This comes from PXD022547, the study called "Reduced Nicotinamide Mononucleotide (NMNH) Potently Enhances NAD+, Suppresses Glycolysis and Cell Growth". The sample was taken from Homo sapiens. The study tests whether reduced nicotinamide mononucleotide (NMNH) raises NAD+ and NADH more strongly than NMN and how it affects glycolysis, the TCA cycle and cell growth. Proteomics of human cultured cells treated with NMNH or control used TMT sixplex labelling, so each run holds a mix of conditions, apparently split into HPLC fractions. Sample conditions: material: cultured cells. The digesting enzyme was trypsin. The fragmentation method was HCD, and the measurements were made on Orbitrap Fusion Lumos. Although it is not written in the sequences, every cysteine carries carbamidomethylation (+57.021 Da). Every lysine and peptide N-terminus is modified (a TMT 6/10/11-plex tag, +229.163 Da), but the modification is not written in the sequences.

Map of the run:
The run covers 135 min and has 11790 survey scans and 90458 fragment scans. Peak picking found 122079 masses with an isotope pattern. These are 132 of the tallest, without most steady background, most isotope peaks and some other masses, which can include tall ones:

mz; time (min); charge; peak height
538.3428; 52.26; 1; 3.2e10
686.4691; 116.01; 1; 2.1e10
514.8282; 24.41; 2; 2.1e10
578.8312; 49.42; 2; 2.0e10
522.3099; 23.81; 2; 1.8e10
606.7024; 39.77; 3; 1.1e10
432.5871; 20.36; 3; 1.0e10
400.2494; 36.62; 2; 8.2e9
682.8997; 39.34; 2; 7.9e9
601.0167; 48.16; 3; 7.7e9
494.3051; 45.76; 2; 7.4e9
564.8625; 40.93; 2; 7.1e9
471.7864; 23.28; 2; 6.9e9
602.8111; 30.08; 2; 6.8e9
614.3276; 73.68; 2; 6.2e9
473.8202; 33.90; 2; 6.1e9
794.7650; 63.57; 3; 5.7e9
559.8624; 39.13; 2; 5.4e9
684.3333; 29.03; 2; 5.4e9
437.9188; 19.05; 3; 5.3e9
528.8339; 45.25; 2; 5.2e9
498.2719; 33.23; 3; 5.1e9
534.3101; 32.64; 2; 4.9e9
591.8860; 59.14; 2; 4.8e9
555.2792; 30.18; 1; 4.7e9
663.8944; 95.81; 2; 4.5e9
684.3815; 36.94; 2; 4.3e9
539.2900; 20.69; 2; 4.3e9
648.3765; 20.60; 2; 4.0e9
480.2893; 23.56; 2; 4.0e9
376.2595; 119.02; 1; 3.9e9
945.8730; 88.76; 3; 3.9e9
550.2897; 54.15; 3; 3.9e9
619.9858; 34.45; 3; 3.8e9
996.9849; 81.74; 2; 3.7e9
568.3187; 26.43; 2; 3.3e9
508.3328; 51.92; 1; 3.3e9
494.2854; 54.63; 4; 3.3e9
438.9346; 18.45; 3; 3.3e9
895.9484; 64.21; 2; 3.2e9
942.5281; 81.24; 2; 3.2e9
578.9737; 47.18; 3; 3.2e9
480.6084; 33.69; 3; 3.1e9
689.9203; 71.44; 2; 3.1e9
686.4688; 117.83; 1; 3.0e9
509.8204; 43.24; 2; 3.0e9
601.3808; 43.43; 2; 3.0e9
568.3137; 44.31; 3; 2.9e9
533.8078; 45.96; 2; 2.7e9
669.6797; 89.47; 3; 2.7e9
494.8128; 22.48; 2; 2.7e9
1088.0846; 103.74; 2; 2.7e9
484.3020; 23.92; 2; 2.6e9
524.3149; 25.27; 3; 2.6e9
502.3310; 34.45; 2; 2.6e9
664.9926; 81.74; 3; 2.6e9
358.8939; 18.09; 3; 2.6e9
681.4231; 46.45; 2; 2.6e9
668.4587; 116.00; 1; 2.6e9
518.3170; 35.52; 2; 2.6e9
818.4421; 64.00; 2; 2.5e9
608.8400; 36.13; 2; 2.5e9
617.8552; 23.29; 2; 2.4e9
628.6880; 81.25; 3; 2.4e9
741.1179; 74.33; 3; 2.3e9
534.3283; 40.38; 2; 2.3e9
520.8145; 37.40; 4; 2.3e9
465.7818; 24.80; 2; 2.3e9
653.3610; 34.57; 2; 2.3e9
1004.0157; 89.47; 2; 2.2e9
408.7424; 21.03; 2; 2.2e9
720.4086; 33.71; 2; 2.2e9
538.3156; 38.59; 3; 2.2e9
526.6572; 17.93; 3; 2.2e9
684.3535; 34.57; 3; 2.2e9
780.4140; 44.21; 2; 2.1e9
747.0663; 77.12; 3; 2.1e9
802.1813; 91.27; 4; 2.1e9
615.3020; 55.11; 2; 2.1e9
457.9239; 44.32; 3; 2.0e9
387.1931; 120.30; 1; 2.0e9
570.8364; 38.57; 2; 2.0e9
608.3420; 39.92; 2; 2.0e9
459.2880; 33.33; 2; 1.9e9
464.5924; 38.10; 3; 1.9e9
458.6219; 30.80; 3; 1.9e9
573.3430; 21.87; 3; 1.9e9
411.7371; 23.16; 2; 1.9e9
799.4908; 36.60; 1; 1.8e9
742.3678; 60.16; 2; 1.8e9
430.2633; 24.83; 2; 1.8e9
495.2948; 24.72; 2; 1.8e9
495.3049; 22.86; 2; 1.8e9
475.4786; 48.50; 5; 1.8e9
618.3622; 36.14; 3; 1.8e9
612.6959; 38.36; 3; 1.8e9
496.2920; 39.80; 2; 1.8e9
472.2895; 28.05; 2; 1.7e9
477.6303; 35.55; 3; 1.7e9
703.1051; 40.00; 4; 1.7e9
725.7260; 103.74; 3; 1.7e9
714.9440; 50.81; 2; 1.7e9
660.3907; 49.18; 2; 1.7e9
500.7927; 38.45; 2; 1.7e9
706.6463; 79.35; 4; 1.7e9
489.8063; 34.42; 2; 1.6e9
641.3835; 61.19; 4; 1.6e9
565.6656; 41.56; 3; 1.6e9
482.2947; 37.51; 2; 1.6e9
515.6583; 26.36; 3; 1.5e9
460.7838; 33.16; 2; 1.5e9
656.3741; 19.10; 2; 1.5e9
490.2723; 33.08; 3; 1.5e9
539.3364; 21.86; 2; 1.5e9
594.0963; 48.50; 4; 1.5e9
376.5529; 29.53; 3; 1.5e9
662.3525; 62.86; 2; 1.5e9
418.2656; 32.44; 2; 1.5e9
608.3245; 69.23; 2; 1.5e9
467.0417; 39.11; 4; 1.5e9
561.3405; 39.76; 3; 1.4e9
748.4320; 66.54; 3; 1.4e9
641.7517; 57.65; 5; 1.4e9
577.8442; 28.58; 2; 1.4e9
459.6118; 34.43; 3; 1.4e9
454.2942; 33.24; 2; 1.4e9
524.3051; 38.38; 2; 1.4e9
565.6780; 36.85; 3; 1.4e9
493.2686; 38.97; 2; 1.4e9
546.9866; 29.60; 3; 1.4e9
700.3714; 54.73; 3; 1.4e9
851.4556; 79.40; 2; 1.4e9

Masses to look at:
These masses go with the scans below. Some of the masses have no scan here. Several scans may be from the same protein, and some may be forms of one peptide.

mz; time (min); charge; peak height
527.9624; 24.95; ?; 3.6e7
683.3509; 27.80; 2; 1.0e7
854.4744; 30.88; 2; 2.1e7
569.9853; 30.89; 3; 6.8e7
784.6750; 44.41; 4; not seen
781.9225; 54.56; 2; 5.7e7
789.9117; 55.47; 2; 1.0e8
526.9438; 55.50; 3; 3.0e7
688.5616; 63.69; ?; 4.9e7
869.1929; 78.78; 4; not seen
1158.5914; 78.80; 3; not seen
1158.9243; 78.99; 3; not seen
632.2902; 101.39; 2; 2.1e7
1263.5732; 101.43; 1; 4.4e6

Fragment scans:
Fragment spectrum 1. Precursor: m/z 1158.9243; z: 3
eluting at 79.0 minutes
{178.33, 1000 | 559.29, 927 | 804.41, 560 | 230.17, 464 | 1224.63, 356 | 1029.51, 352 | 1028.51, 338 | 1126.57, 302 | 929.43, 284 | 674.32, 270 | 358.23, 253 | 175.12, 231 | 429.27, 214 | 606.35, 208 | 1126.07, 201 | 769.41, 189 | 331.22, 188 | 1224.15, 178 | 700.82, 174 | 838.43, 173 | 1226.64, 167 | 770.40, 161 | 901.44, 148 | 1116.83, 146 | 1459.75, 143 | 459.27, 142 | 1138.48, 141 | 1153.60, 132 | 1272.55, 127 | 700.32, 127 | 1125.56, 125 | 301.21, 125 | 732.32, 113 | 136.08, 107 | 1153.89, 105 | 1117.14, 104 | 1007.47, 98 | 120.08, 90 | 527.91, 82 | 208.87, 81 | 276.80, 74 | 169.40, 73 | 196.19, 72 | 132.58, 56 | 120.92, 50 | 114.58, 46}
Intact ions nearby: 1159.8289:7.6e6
Fragment assignments:
120.08,imm F
136.08,imm Y
175.12,y1
230.17,cleaved tag
358.23,b1
459.27,b2
559.29,y5
606.35,b3
674.32,y6
769.41,b4
901.44,a5
929.43,b5
1007.47,y9
1028.51,b6
1029.51,b6 M+1
1125.56,b7
1224.63,b8
Ranking:
  QTFYCVPVPGESTWVKEAYVN(+0.98)ANQAR picked at isotope +1 [0.90]
Protein: Mini-chromosome maintenance complex-binding protein (MCMBP, Q9BTE3)

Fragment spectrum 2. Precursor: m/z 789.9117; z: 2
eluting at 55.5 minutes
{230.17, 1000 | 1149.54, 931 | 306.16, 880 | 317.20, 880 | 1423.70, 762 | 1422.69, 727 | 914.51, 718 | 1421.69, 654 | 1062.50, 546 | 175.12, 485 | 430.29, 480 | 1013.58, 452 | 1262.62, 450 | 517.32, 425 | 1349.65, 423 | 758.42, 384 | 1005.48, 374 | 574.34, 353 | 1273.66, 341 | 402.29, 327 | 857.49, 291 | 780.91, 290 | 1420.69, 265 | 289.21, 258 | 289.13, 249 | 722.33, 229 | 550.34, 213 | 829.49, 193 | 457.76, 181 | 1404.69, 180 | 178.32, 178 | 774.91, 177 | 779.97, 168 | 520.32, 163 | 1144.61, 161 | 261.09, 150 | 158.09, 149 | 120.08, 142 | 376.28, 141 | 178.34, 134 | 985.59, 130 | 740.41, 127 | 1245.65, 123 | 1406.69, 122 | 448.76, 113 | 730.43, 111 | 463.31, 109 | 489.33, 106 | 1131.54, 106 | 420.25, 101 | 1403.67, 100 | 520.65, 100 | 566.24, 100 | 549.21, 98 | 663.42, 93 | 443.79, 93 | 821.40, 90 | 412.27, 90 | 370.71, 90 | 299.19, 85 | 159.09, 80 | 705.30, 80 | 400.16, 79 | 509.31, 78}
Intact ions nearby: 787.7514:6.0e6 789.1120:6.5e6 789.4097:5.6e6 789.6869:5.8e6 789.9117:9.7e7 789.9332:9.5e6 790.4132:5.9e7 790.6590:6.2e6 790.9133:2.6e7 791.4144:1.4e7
Fragment assignments:
158.09,y1-NH3
175.12,y1
230.17,cleaved tag
261.09,int(ME)
289.13,y2-NH3
289.21,a1
306.16,y2
317.20,b1
402.29,a2
412.27,b2-H2O
430.29,b2
489.33,a3
517.32,b3
549.21,y4-NH3
566.24,y4
574.34,b4
705.30,y6-NH3
722.33,y6
730.43,a6
740.41,b6-H2O
758.42,b6
780.91,precursor-H2O++
821.40,y7
829.49,a7
857.49,b7
914.51,b8
985.59,a9
1005.48,y9
1013.58,b9
1062.50,y10
1144.61,b10
1149.54,y11
1262.62,y12
1273.66,b11
1404.69,b12
Ranking:
  SISGPSVGVMEMR [0.99]
Protein: Nucleoporin NUP35 (NUP35, Q8NFH5)

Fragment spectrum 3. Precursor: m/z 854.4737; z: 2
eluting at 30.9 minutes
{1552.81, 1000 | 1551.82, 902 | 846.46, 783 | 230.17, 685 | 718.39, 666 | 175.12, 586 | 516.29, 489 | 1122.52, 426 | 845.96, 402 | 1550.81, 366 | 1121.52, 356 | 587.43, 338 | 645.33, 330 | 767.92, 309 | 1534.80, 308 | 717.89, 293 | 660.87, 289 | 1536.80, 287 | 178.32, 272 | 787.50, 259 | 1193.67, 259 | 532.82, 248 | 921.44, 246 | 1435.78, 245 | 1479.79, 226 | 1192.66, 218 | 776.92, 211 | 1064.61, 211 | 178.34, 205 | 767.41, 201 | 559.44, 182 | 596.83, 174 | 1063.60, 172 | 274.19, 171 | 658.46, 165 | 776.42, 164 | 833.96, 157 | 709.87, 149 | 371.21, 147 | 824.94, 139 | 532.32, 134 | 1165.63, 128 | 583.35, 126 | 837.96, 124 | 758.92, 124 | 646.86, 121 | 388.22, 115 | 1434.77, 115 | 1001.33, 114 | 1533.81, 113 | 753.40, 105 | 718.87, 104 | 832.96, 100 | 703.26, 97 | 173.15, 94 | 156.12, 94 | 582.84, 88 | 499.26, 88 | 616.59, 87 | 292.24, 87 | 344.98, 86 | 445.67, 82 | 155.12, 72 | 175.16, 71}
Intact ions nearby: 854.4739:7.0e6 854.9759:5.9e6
Fragment assignments:
175.12,y1
230.17,cleaved tag
274.19,y2
371.21,y3-NH3
388.22,y3
499.26,y4-NH3
516.29,y4
532.32,b5++
559.44,a1
587.43,b1
596.83,b6++
645.33,y5
658.46,b2
660.87,b7++
717.89,b8++
758.92,b9-NH3++
767.41,b9++
787.50,b3
845.96,precursor-NH3++
846.46,precursor-NH3++ M+1
921.44,y7
1063.60,b5
1064.61,b5 M+1
1121.52,y9
1122.52,y9 M+1
1192.66,b6
1193.67,b6 M+1
1434.77,b8
1533.81,b9
Ranking:
  KAEFEEQNVR [0.99]
Protein: CGG triplet repeat-binding protein 1 (CGGBP1, Q9UFW8)

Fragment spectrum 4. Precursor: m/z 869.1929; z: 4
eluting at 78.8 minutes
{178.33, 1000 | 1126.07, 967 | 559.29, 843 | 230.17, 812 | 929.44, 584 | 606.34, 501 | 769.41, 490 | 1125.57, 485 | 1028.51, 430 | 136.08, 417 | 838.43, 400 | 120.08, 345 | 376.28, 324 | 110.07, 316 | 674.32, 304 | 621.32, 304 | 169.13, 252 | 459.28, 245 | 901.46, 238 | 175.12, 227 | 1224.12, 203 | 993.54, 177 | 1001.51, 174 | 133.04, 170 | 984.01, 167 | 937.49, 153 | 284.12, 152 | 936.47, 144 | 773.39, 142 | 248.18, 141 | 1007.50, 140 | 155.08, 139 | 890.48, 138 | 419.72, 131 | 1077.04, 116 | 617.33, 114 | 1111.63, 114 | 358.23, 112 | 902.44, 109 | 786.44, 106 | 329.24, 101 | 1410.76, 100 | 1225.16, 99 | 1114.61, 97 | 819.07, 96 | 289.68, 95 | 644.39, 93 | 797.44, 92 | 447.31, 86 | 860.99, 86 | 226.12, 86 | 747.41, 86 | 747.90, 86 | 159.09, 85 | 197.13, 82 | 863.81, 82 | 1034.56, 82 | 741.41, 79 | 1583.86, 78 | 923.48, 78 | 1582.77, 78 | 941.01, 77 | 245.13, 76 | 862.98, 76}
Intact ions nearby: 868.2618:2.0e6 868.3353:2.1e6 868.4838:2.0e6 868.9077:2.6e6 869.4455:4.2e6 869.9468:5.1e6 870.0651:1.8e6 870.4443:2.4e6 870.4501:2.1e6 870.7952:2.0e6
Fragment assignments:
120.08,imm F
133.04,imm C(cam)
136.08,imm Y
155.08,int(PG)
159.09,imm W
169.13,int(VP-CO)
175.12,y1
197.13,int(VP)
230.17,cleaved tag
284.12,int(PGE)
358.23,b1
459.28,b2
559.29,y5
606.34,b3
674.32,y6
741.41,a4
747.41,y11++
769.41,b4
773.39,y7
929.44,b5
936.47,y8
984.01,y15++
1007.50,y9
1028.51,b6
1077.04,y17++
1125.57,b7
Ranking:
  QTFYCVPVPGESTWVKEAYVN(+0.98)ANQAR [0.98]
Protein: Mini-chromosome maintenance complex-binding protein (MCMBP, Q9BTE3)

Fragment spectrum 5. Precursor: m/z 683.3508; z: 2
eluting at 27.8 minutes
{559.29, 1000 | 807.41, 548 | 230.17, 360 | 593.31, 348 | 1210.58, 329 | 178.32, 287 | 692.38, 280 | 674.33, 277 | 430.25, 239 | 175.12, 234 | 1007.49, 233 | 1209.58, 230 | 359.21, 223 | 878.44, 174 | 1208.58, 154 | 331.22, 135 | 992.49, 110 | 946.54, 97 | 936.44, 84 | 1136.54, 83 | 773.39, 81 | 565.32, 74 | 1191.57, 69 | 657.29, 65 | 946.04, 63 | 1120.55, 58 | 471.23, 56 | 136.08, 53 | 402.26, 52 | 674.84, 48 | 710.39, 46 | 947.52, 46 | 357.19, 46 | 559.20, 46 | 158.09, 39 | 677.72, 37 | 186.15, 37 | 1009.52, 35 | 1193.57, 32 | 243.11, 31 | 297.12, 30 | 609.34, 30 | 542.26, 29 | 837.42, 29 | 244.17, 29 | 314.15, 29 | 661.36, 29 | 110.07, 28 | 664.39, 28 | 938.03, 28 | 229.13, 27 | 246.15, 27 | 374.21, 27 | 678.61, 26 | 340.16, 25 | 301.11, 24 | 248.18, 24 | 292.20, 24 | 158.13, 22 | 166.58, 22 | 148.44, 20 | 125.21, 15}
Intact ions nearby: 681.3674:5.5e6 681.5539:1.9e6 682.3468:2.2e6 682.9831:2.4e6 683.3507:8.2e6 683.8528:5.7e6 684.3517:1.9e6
Compared with scan 4, the neutral mass is about 2108.06 Da lighter. Recurring here: that scan's y1, y5, y6, y7, y8 and y9.
Fragment assignments:
136.08,imm Y
158.09,y1-NH3
175.12,y1
229.13,y2-NH3
230.17,cleaved tag
243.11,int(NQ)
246.15,y2
301.11,int(N(+0.98)AN)
331.22,a1
357.19,y3-NH3
359.21,b1
374.21,y3
402.26,a2
430.25,b2
471.23,y4-NH3
542.26,y5-NH3
559.29,y5
565.32,a3
593.31,b3
657.29,y6-NH3
674.33,y6
674.84,precursor-NH3++
692.38,b4
773.39,y7
807.41,b5
878.44,b6
936.44,y8
992.49,b7
1007.49,y9
1120.55,b8
1191.57,b9
Ranking:
  EAYVN(+0.98)ANQAR [0.99]
Protein: Mini-chromosome maintenance complex-binding protein (MCMBP, Q9BTE3)

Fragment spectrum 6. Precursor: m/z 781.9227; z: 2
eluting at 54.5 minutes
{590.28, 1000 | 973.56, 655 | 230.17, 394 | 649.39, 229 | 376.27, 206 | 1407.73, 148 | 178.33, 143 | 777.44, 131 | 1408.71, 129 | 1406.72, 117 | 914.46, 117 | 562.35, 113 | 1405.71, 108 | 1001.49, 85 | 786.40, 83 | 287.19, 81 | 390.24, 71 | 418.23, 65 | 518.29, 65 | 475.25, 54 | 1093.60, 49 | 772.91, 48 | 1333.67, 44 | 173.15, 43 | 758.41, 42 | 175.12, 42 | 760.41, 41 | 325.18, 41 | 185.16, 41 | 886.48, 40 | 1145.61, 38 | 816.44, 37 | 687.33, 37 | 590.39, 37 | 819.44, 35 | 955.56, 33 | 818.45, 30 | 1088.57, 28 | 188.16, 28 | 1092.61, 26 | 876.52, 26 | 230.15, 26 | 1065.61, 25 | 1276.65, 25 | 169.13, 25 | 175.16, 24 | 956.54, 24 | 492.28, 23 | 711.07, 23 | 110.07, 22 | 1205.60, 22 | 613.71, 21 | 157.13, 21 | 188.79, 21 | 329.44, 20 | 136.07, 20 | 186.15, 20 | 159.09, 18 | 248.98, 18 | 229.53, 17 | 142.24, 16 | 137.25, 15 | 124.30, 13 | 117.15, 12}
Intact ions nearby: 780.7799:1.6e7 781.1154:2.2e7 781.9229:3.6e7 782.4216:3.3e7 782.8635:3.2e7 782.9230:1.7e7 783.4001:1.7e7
Fragment assignments:
159.09,imm W
230.17,cleaved tag
287.19,b1
325.18,int(PVQ)
376.27,y1
390.24,a2
418.23,b2
475.25,b3
562.35,y2
590.28,b4
649.39,y3
687.33,b5
758.41,a6
760.41,y4-NH3
772.91,precursor-H2O++
777.44,y4
786.40,b6
876.52,y5
914.46,b7
955.56,y6-H2O
956.54,y6-NH3
973.56,y6
1001.49,b8
1145.61,y8
1276.65,y9
Ranking:
  GMGDPVQSWK [0.99]
Protein: 2'-5'-oligoadenylate synthase 3 (OAS3, Q9Y6K5)

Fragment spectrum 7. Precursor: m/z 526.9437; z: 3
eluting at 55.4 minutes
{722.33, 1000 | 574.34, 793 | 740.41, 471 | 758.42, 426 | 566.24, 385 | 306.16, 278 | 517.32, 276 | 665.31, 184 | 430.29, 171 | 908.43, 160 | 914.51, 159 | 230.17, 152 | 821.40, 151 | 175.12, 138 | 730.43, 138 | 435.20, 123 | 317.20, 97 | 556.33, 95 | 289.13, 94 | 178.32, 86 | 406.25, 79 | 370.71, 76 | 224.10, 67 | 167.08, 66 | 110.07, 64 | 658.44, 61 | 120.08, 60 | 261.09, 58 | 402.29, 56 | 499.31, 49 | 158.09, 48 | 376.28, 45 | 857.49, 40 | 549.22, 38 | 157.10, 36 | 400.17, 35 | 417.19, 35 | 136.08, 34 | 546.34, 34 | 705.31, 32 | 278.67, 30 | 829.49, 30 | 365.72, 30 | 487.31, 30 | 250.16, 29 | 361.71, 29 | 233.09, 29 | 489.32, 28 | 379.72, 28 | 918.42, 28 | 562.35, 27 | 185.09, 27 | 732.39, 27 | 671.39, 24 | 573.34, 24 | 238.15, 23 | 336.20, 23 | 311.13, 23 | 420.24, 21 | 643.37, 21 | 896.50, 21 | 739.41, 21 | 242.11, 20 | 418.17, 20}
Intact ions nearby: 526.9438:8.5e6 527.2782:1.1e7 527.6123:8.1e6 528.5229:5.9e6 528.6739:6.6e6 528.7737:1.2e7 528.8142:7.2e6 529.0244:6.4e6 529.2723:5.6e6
The same neutral mass as scan 2, at another charge and at about the same time. Recurring here: scan 2's b6, b7, b8, y1, y2, y4, y6 and y7.
Fragment assignments:
157.10,int(VG)
158.09,y1-NH3
167.08,int(PS-H2O)
175.12,y1
185.09,int(PS)
224.10,int(SGP-H2O)
230.17,cleaved tag
233.09,int(ME-CO)
242.11,int(SGP)
261.09,int(ME)
289.13,y2-NH3
306.16,y2
317.20,b1
402.29,a2
418.17,y3-NH3
430.29,b2
435.20,y3
489.32,a3
499.31,b3-H2O
517.32,b3
546.34,a4
549.22,y4-NH3
556.33,b4-H2O
566.24,y4
574.34,b4
665.31,y5
671.39,b5
705.31,y6-NH3
722.33,y6
730.43,a6
740.41,b6-H2O
758.42,b6
821.40,y7
829.49,a7
857.49,b7
896.50,b8-H2O
908.43,y8
914.51,b8
Ranking:
  SISGPSVGVMEMR [0.99]
Protein: Nucleoporin NUP35 (NUP35, Q8NFH5)

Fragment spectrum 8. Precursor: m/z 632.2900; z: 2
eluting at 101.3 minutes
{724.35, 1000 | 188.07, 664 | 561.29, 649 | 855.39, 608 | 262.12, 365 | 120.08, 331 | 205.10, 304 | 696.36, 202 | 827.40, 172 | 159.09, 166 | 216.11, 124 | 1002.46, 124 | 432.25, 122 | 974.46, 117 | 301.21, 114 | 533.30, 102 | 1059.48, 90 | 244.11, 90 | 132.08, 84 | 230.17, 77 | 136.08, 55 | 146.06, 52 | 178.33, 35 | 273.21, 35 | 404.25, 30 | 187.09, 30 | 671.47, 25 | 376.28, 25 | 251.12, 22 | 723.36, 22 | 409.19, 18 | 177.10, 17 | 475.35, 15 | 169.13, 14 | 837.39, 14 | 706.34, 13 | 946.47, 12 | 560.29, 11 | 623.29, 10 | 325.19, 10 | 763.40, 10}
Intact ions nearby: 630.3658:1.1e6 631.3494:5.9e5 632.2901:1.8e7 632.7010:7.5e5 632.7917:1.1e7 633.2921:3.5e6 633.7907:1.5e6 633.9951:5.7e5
Fragment assignments:
120.08,imm F
136.08,imm Y
159.09,imm W
187.09,y1-H2O
205.10,y1
230.17,cleaved tag
244.11,y2-H2O
262.12,y2
273.21,a1
301.21,b1
404.25,a2
409.19,y3
432.25,b2
533.30,a3
561.29,b3
623.29,precursor-H2O++
696.36,a4
706.34,b4-H2O
724.35,b4
827.40,a5
837.39,b5-H2O
855.39,b5
974.46,a6
1002.46,b6
1059.48,b7
Ranking:
  AMEYMFGW [0.99]
Protein: Nucleoporin NUP35 (NUP35, Q8NFH5)

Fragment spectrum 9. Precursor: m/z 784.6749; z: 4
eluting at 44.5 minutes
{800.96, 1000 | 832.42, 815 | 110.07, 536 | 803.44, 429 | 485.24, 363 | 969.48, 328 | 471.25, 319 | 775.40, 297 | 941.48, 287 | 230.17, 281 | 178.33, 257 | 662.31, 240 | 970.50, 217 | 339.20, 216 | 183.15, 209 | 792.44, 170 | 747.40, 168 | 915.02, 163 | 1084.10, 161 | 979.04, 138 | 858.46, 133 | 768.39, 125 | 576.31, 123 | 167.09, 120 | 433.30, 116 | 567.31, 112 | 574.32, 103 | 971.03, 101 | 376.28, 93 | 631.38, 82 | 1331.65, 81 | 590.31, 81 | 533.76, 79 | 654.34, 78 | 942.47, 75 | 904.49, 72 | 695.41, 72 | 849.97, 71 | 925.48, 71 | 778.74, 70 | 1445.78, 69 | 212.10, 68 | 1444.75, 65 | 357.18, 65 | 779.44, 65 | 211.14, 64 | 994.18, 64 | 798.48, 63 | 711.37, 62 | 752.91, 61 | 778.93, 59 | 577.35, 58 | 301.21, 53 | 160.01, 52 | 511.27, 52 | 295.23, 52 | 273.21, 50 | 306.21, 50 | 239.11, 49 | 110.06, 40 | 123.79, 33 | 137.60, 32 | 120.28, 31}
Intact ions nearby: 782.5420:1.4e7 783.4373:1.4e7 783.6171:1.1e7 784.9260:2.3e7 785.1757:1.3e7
Fragment assignments:
110.07,imm H
183.15,int(PI-CO)
211.14,int(PI)
212.10,int(PN)
230.17,cleaved tag
273.21,a1
301.21,b1
339.20,int(PIQ)
357.18,int(QLD)
376.28,y1
485.24,b8++
533.76,b9++
567.31,int(PIQLD)
577.35,y3
590.31,b10++
631.38,y7++
654.34,b11++
662.31,b5
695.41,y8++
747.40,a6
768.39,b13++
775.40,b6
792.44,y10-NH3++
800.96,y10++
803.44,y5
832.42,b7
858.46,y11++
904.49,y6
915.02,y12++
941.48,a8
969.48,b8
979.04,y13++
1084.10,y15++
Ranking:
  AGCSGLGHPIQLDPNQKTPENSK [0.99]
Protein: 2'-5'-oligoadenylate synthase 3 (OAS3, Q9Y6K5)

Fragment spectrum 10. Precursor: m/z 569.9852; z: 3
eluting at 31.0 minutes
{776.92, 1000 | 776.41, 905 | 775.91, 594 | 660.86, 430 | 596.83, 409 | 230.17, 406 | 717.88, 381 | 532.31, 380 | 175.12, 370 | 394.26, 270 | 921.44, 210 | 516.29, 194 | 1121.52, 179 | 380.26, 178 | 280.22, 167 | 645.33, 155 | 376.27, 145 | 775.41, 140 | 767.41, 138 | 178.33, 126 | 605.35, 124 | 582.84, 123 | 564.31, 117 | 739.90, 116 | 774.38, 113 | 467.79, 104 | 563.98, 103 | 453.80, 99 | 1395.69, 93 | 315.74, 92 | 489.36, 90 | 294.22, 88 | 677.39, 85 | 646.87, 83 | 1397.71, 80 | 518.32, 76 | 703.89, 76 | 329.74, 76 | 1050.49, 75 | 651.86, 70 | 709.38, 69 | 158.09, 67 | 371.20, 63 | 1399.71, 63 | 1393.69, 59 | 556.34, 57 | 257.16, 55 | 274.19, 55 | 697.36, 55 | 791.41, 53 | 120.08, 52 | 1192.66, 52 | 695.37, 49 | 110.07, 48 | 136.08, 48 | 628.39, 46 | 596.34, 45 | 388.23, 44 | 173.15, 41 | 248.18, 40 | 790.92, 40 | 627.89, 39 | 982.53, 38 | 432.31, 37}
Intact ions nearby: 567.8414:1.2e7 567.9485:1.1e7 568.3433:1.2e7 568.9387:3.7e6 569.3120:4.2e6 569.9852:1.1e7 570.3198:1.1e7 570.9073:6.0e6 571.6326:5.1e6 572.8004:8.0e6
Same neutral mass as scan 3, at another charge and at about the same time. Recurring here: scan 3's b9++, y1, y2, y3, y4, y5, y7 and y9.
Fragment assignments:
120.08,imm F
158.09,y1-NH3
175.12,y1
230.17,cleaved tag
257.16,y2-NH3
274.19,y2
294.22,b1++
329.74,b2++
371.20,y3-NH3
388.23,y3
394.26,b3++
467.79,b4++
516.29,y4
532.31,b5++
563.98,precursor-H2O+++
564.31,precursor-NH3+++
596.83,b6++
645.33,y5
651.86,b7-H2O++
660.86,b7++
709.38,b8-NH3++
717.88,b8++
767.41,b9++
774.38,y6
921.44,y7
1050.49,y8
1121.52,y9
1192.66,b6
Ranking:
  KAEFEEQNVR [0.99]
Protein: CGG triplet repeat-binding protein 1 (CGGBP1, Q9UFW8)

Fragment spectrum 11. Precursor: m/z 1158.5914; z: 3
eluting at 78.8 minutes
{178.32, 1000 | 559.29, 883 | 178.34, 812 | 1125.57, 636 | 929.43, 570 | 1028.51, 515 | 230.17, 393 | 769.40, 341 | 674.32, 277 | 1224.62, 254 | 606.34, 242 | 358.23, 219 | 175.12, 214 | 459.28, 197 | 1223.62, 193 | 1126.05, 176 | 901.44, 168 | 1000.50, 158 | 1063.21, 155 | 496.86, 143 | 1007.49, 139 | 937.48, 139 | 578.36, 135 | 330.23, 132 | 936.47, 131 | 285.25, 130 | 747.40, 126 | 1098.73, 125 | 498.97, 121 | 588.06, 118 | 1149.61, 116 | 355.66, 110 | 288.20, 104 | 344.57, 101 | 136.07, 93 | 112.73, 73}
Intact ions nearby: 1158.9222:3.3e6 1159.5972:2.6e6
The same neutral mass as scan 4, in a different charge state and at about the same time. Recurring here: that scan's b6, b7, y1, y5, y6, y8, y9 and y11++.
Fragment assignments:
136.07,imm Y
175.12,y1
230.17,cleaved tag
330.23,a1
358.23,b1
459.28,b2
559.29,y5
578.36,a3
606.34,b3
674.32,y6
747.40,y11++
769.40,b4
901.44,a5
929.43,b5
936.47,y8
937.48,y8 M+1
1007.49,y9
1028.51,b6
1125.57,b7
1223.62,y20++
1224.62,b8
Ranking:
  QTFYCVPVPGESTWVKEAYVN(+0.98)ANQAR [0.98]
Protein: Mini-chromosome maintenance complex-binding protein (MCMBP, Q9BTE3)

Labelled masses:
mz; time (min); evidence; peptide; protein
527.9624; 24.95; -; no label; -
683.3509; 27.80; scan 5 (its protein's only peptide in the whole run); EAYVN(+0.98)ANQAR; MCMBP (rests on one peptide)
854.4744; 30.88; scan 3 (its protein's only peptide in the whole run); KAEFEEQNVR; CGGBP1 (rests on one peptide)
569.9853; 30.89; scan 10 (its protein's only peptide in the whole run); KAEFEEQNVR; CGGBP1 (rests on one peptide)
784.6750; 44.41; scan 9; AGCSGLGHPIQLDPNQKTPENSK; OAS3
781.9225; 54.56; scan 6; GMGDPVQSWK; OAS3
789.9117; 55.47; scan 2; SISGPSVGVMEMR; NUP35
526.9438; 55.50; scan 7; SISGPSVGVMEMR; NUP35
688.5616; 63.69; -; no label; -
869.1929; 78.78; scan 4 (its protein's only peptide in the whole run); QTFYCVPVPGESTWVKEAYVN(+0.98)ANQAR; MCMBP (rests on one peptide)
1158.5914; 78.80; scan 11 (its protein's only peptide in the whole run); QTFYCVPVPGESTWVKEAYVN(+0.98)ANQAR; MCMBP (rests on one peptide)
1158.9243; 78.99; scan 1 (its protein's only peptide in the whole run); QTFYCVPVPGESTWVKEAYVN(+0.98)ANQAR picked at isotope +1; MCMBP (rests on one peptide)
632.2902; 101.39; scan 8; AMEYMFGW; NUP35
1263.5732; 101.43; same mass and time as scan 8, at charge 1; AMEYMFGW; NUP35

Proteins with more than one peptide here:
- Scans 1, 4, 5 and 11: 2 peptides of Mini-chromosome maintenance complex-binding protein (MCMBP, Q9BTE3). These scans cover residues 127-152 of its 642 residues.
- Scans 2, 7 and 8: 2 peptides of Nucleoporin NUP35 (NUP35, Q8NFH5). These scans cover residues 53-65 and 319-326 of its 326 residues.
- Scans 6 and 9: 2 peptides of 2'-5'-oligoadenylate synthase 3 (OAS3, Q9Y6K5). These scans cover residues 332-341 and 348-370 of its 1087 residues.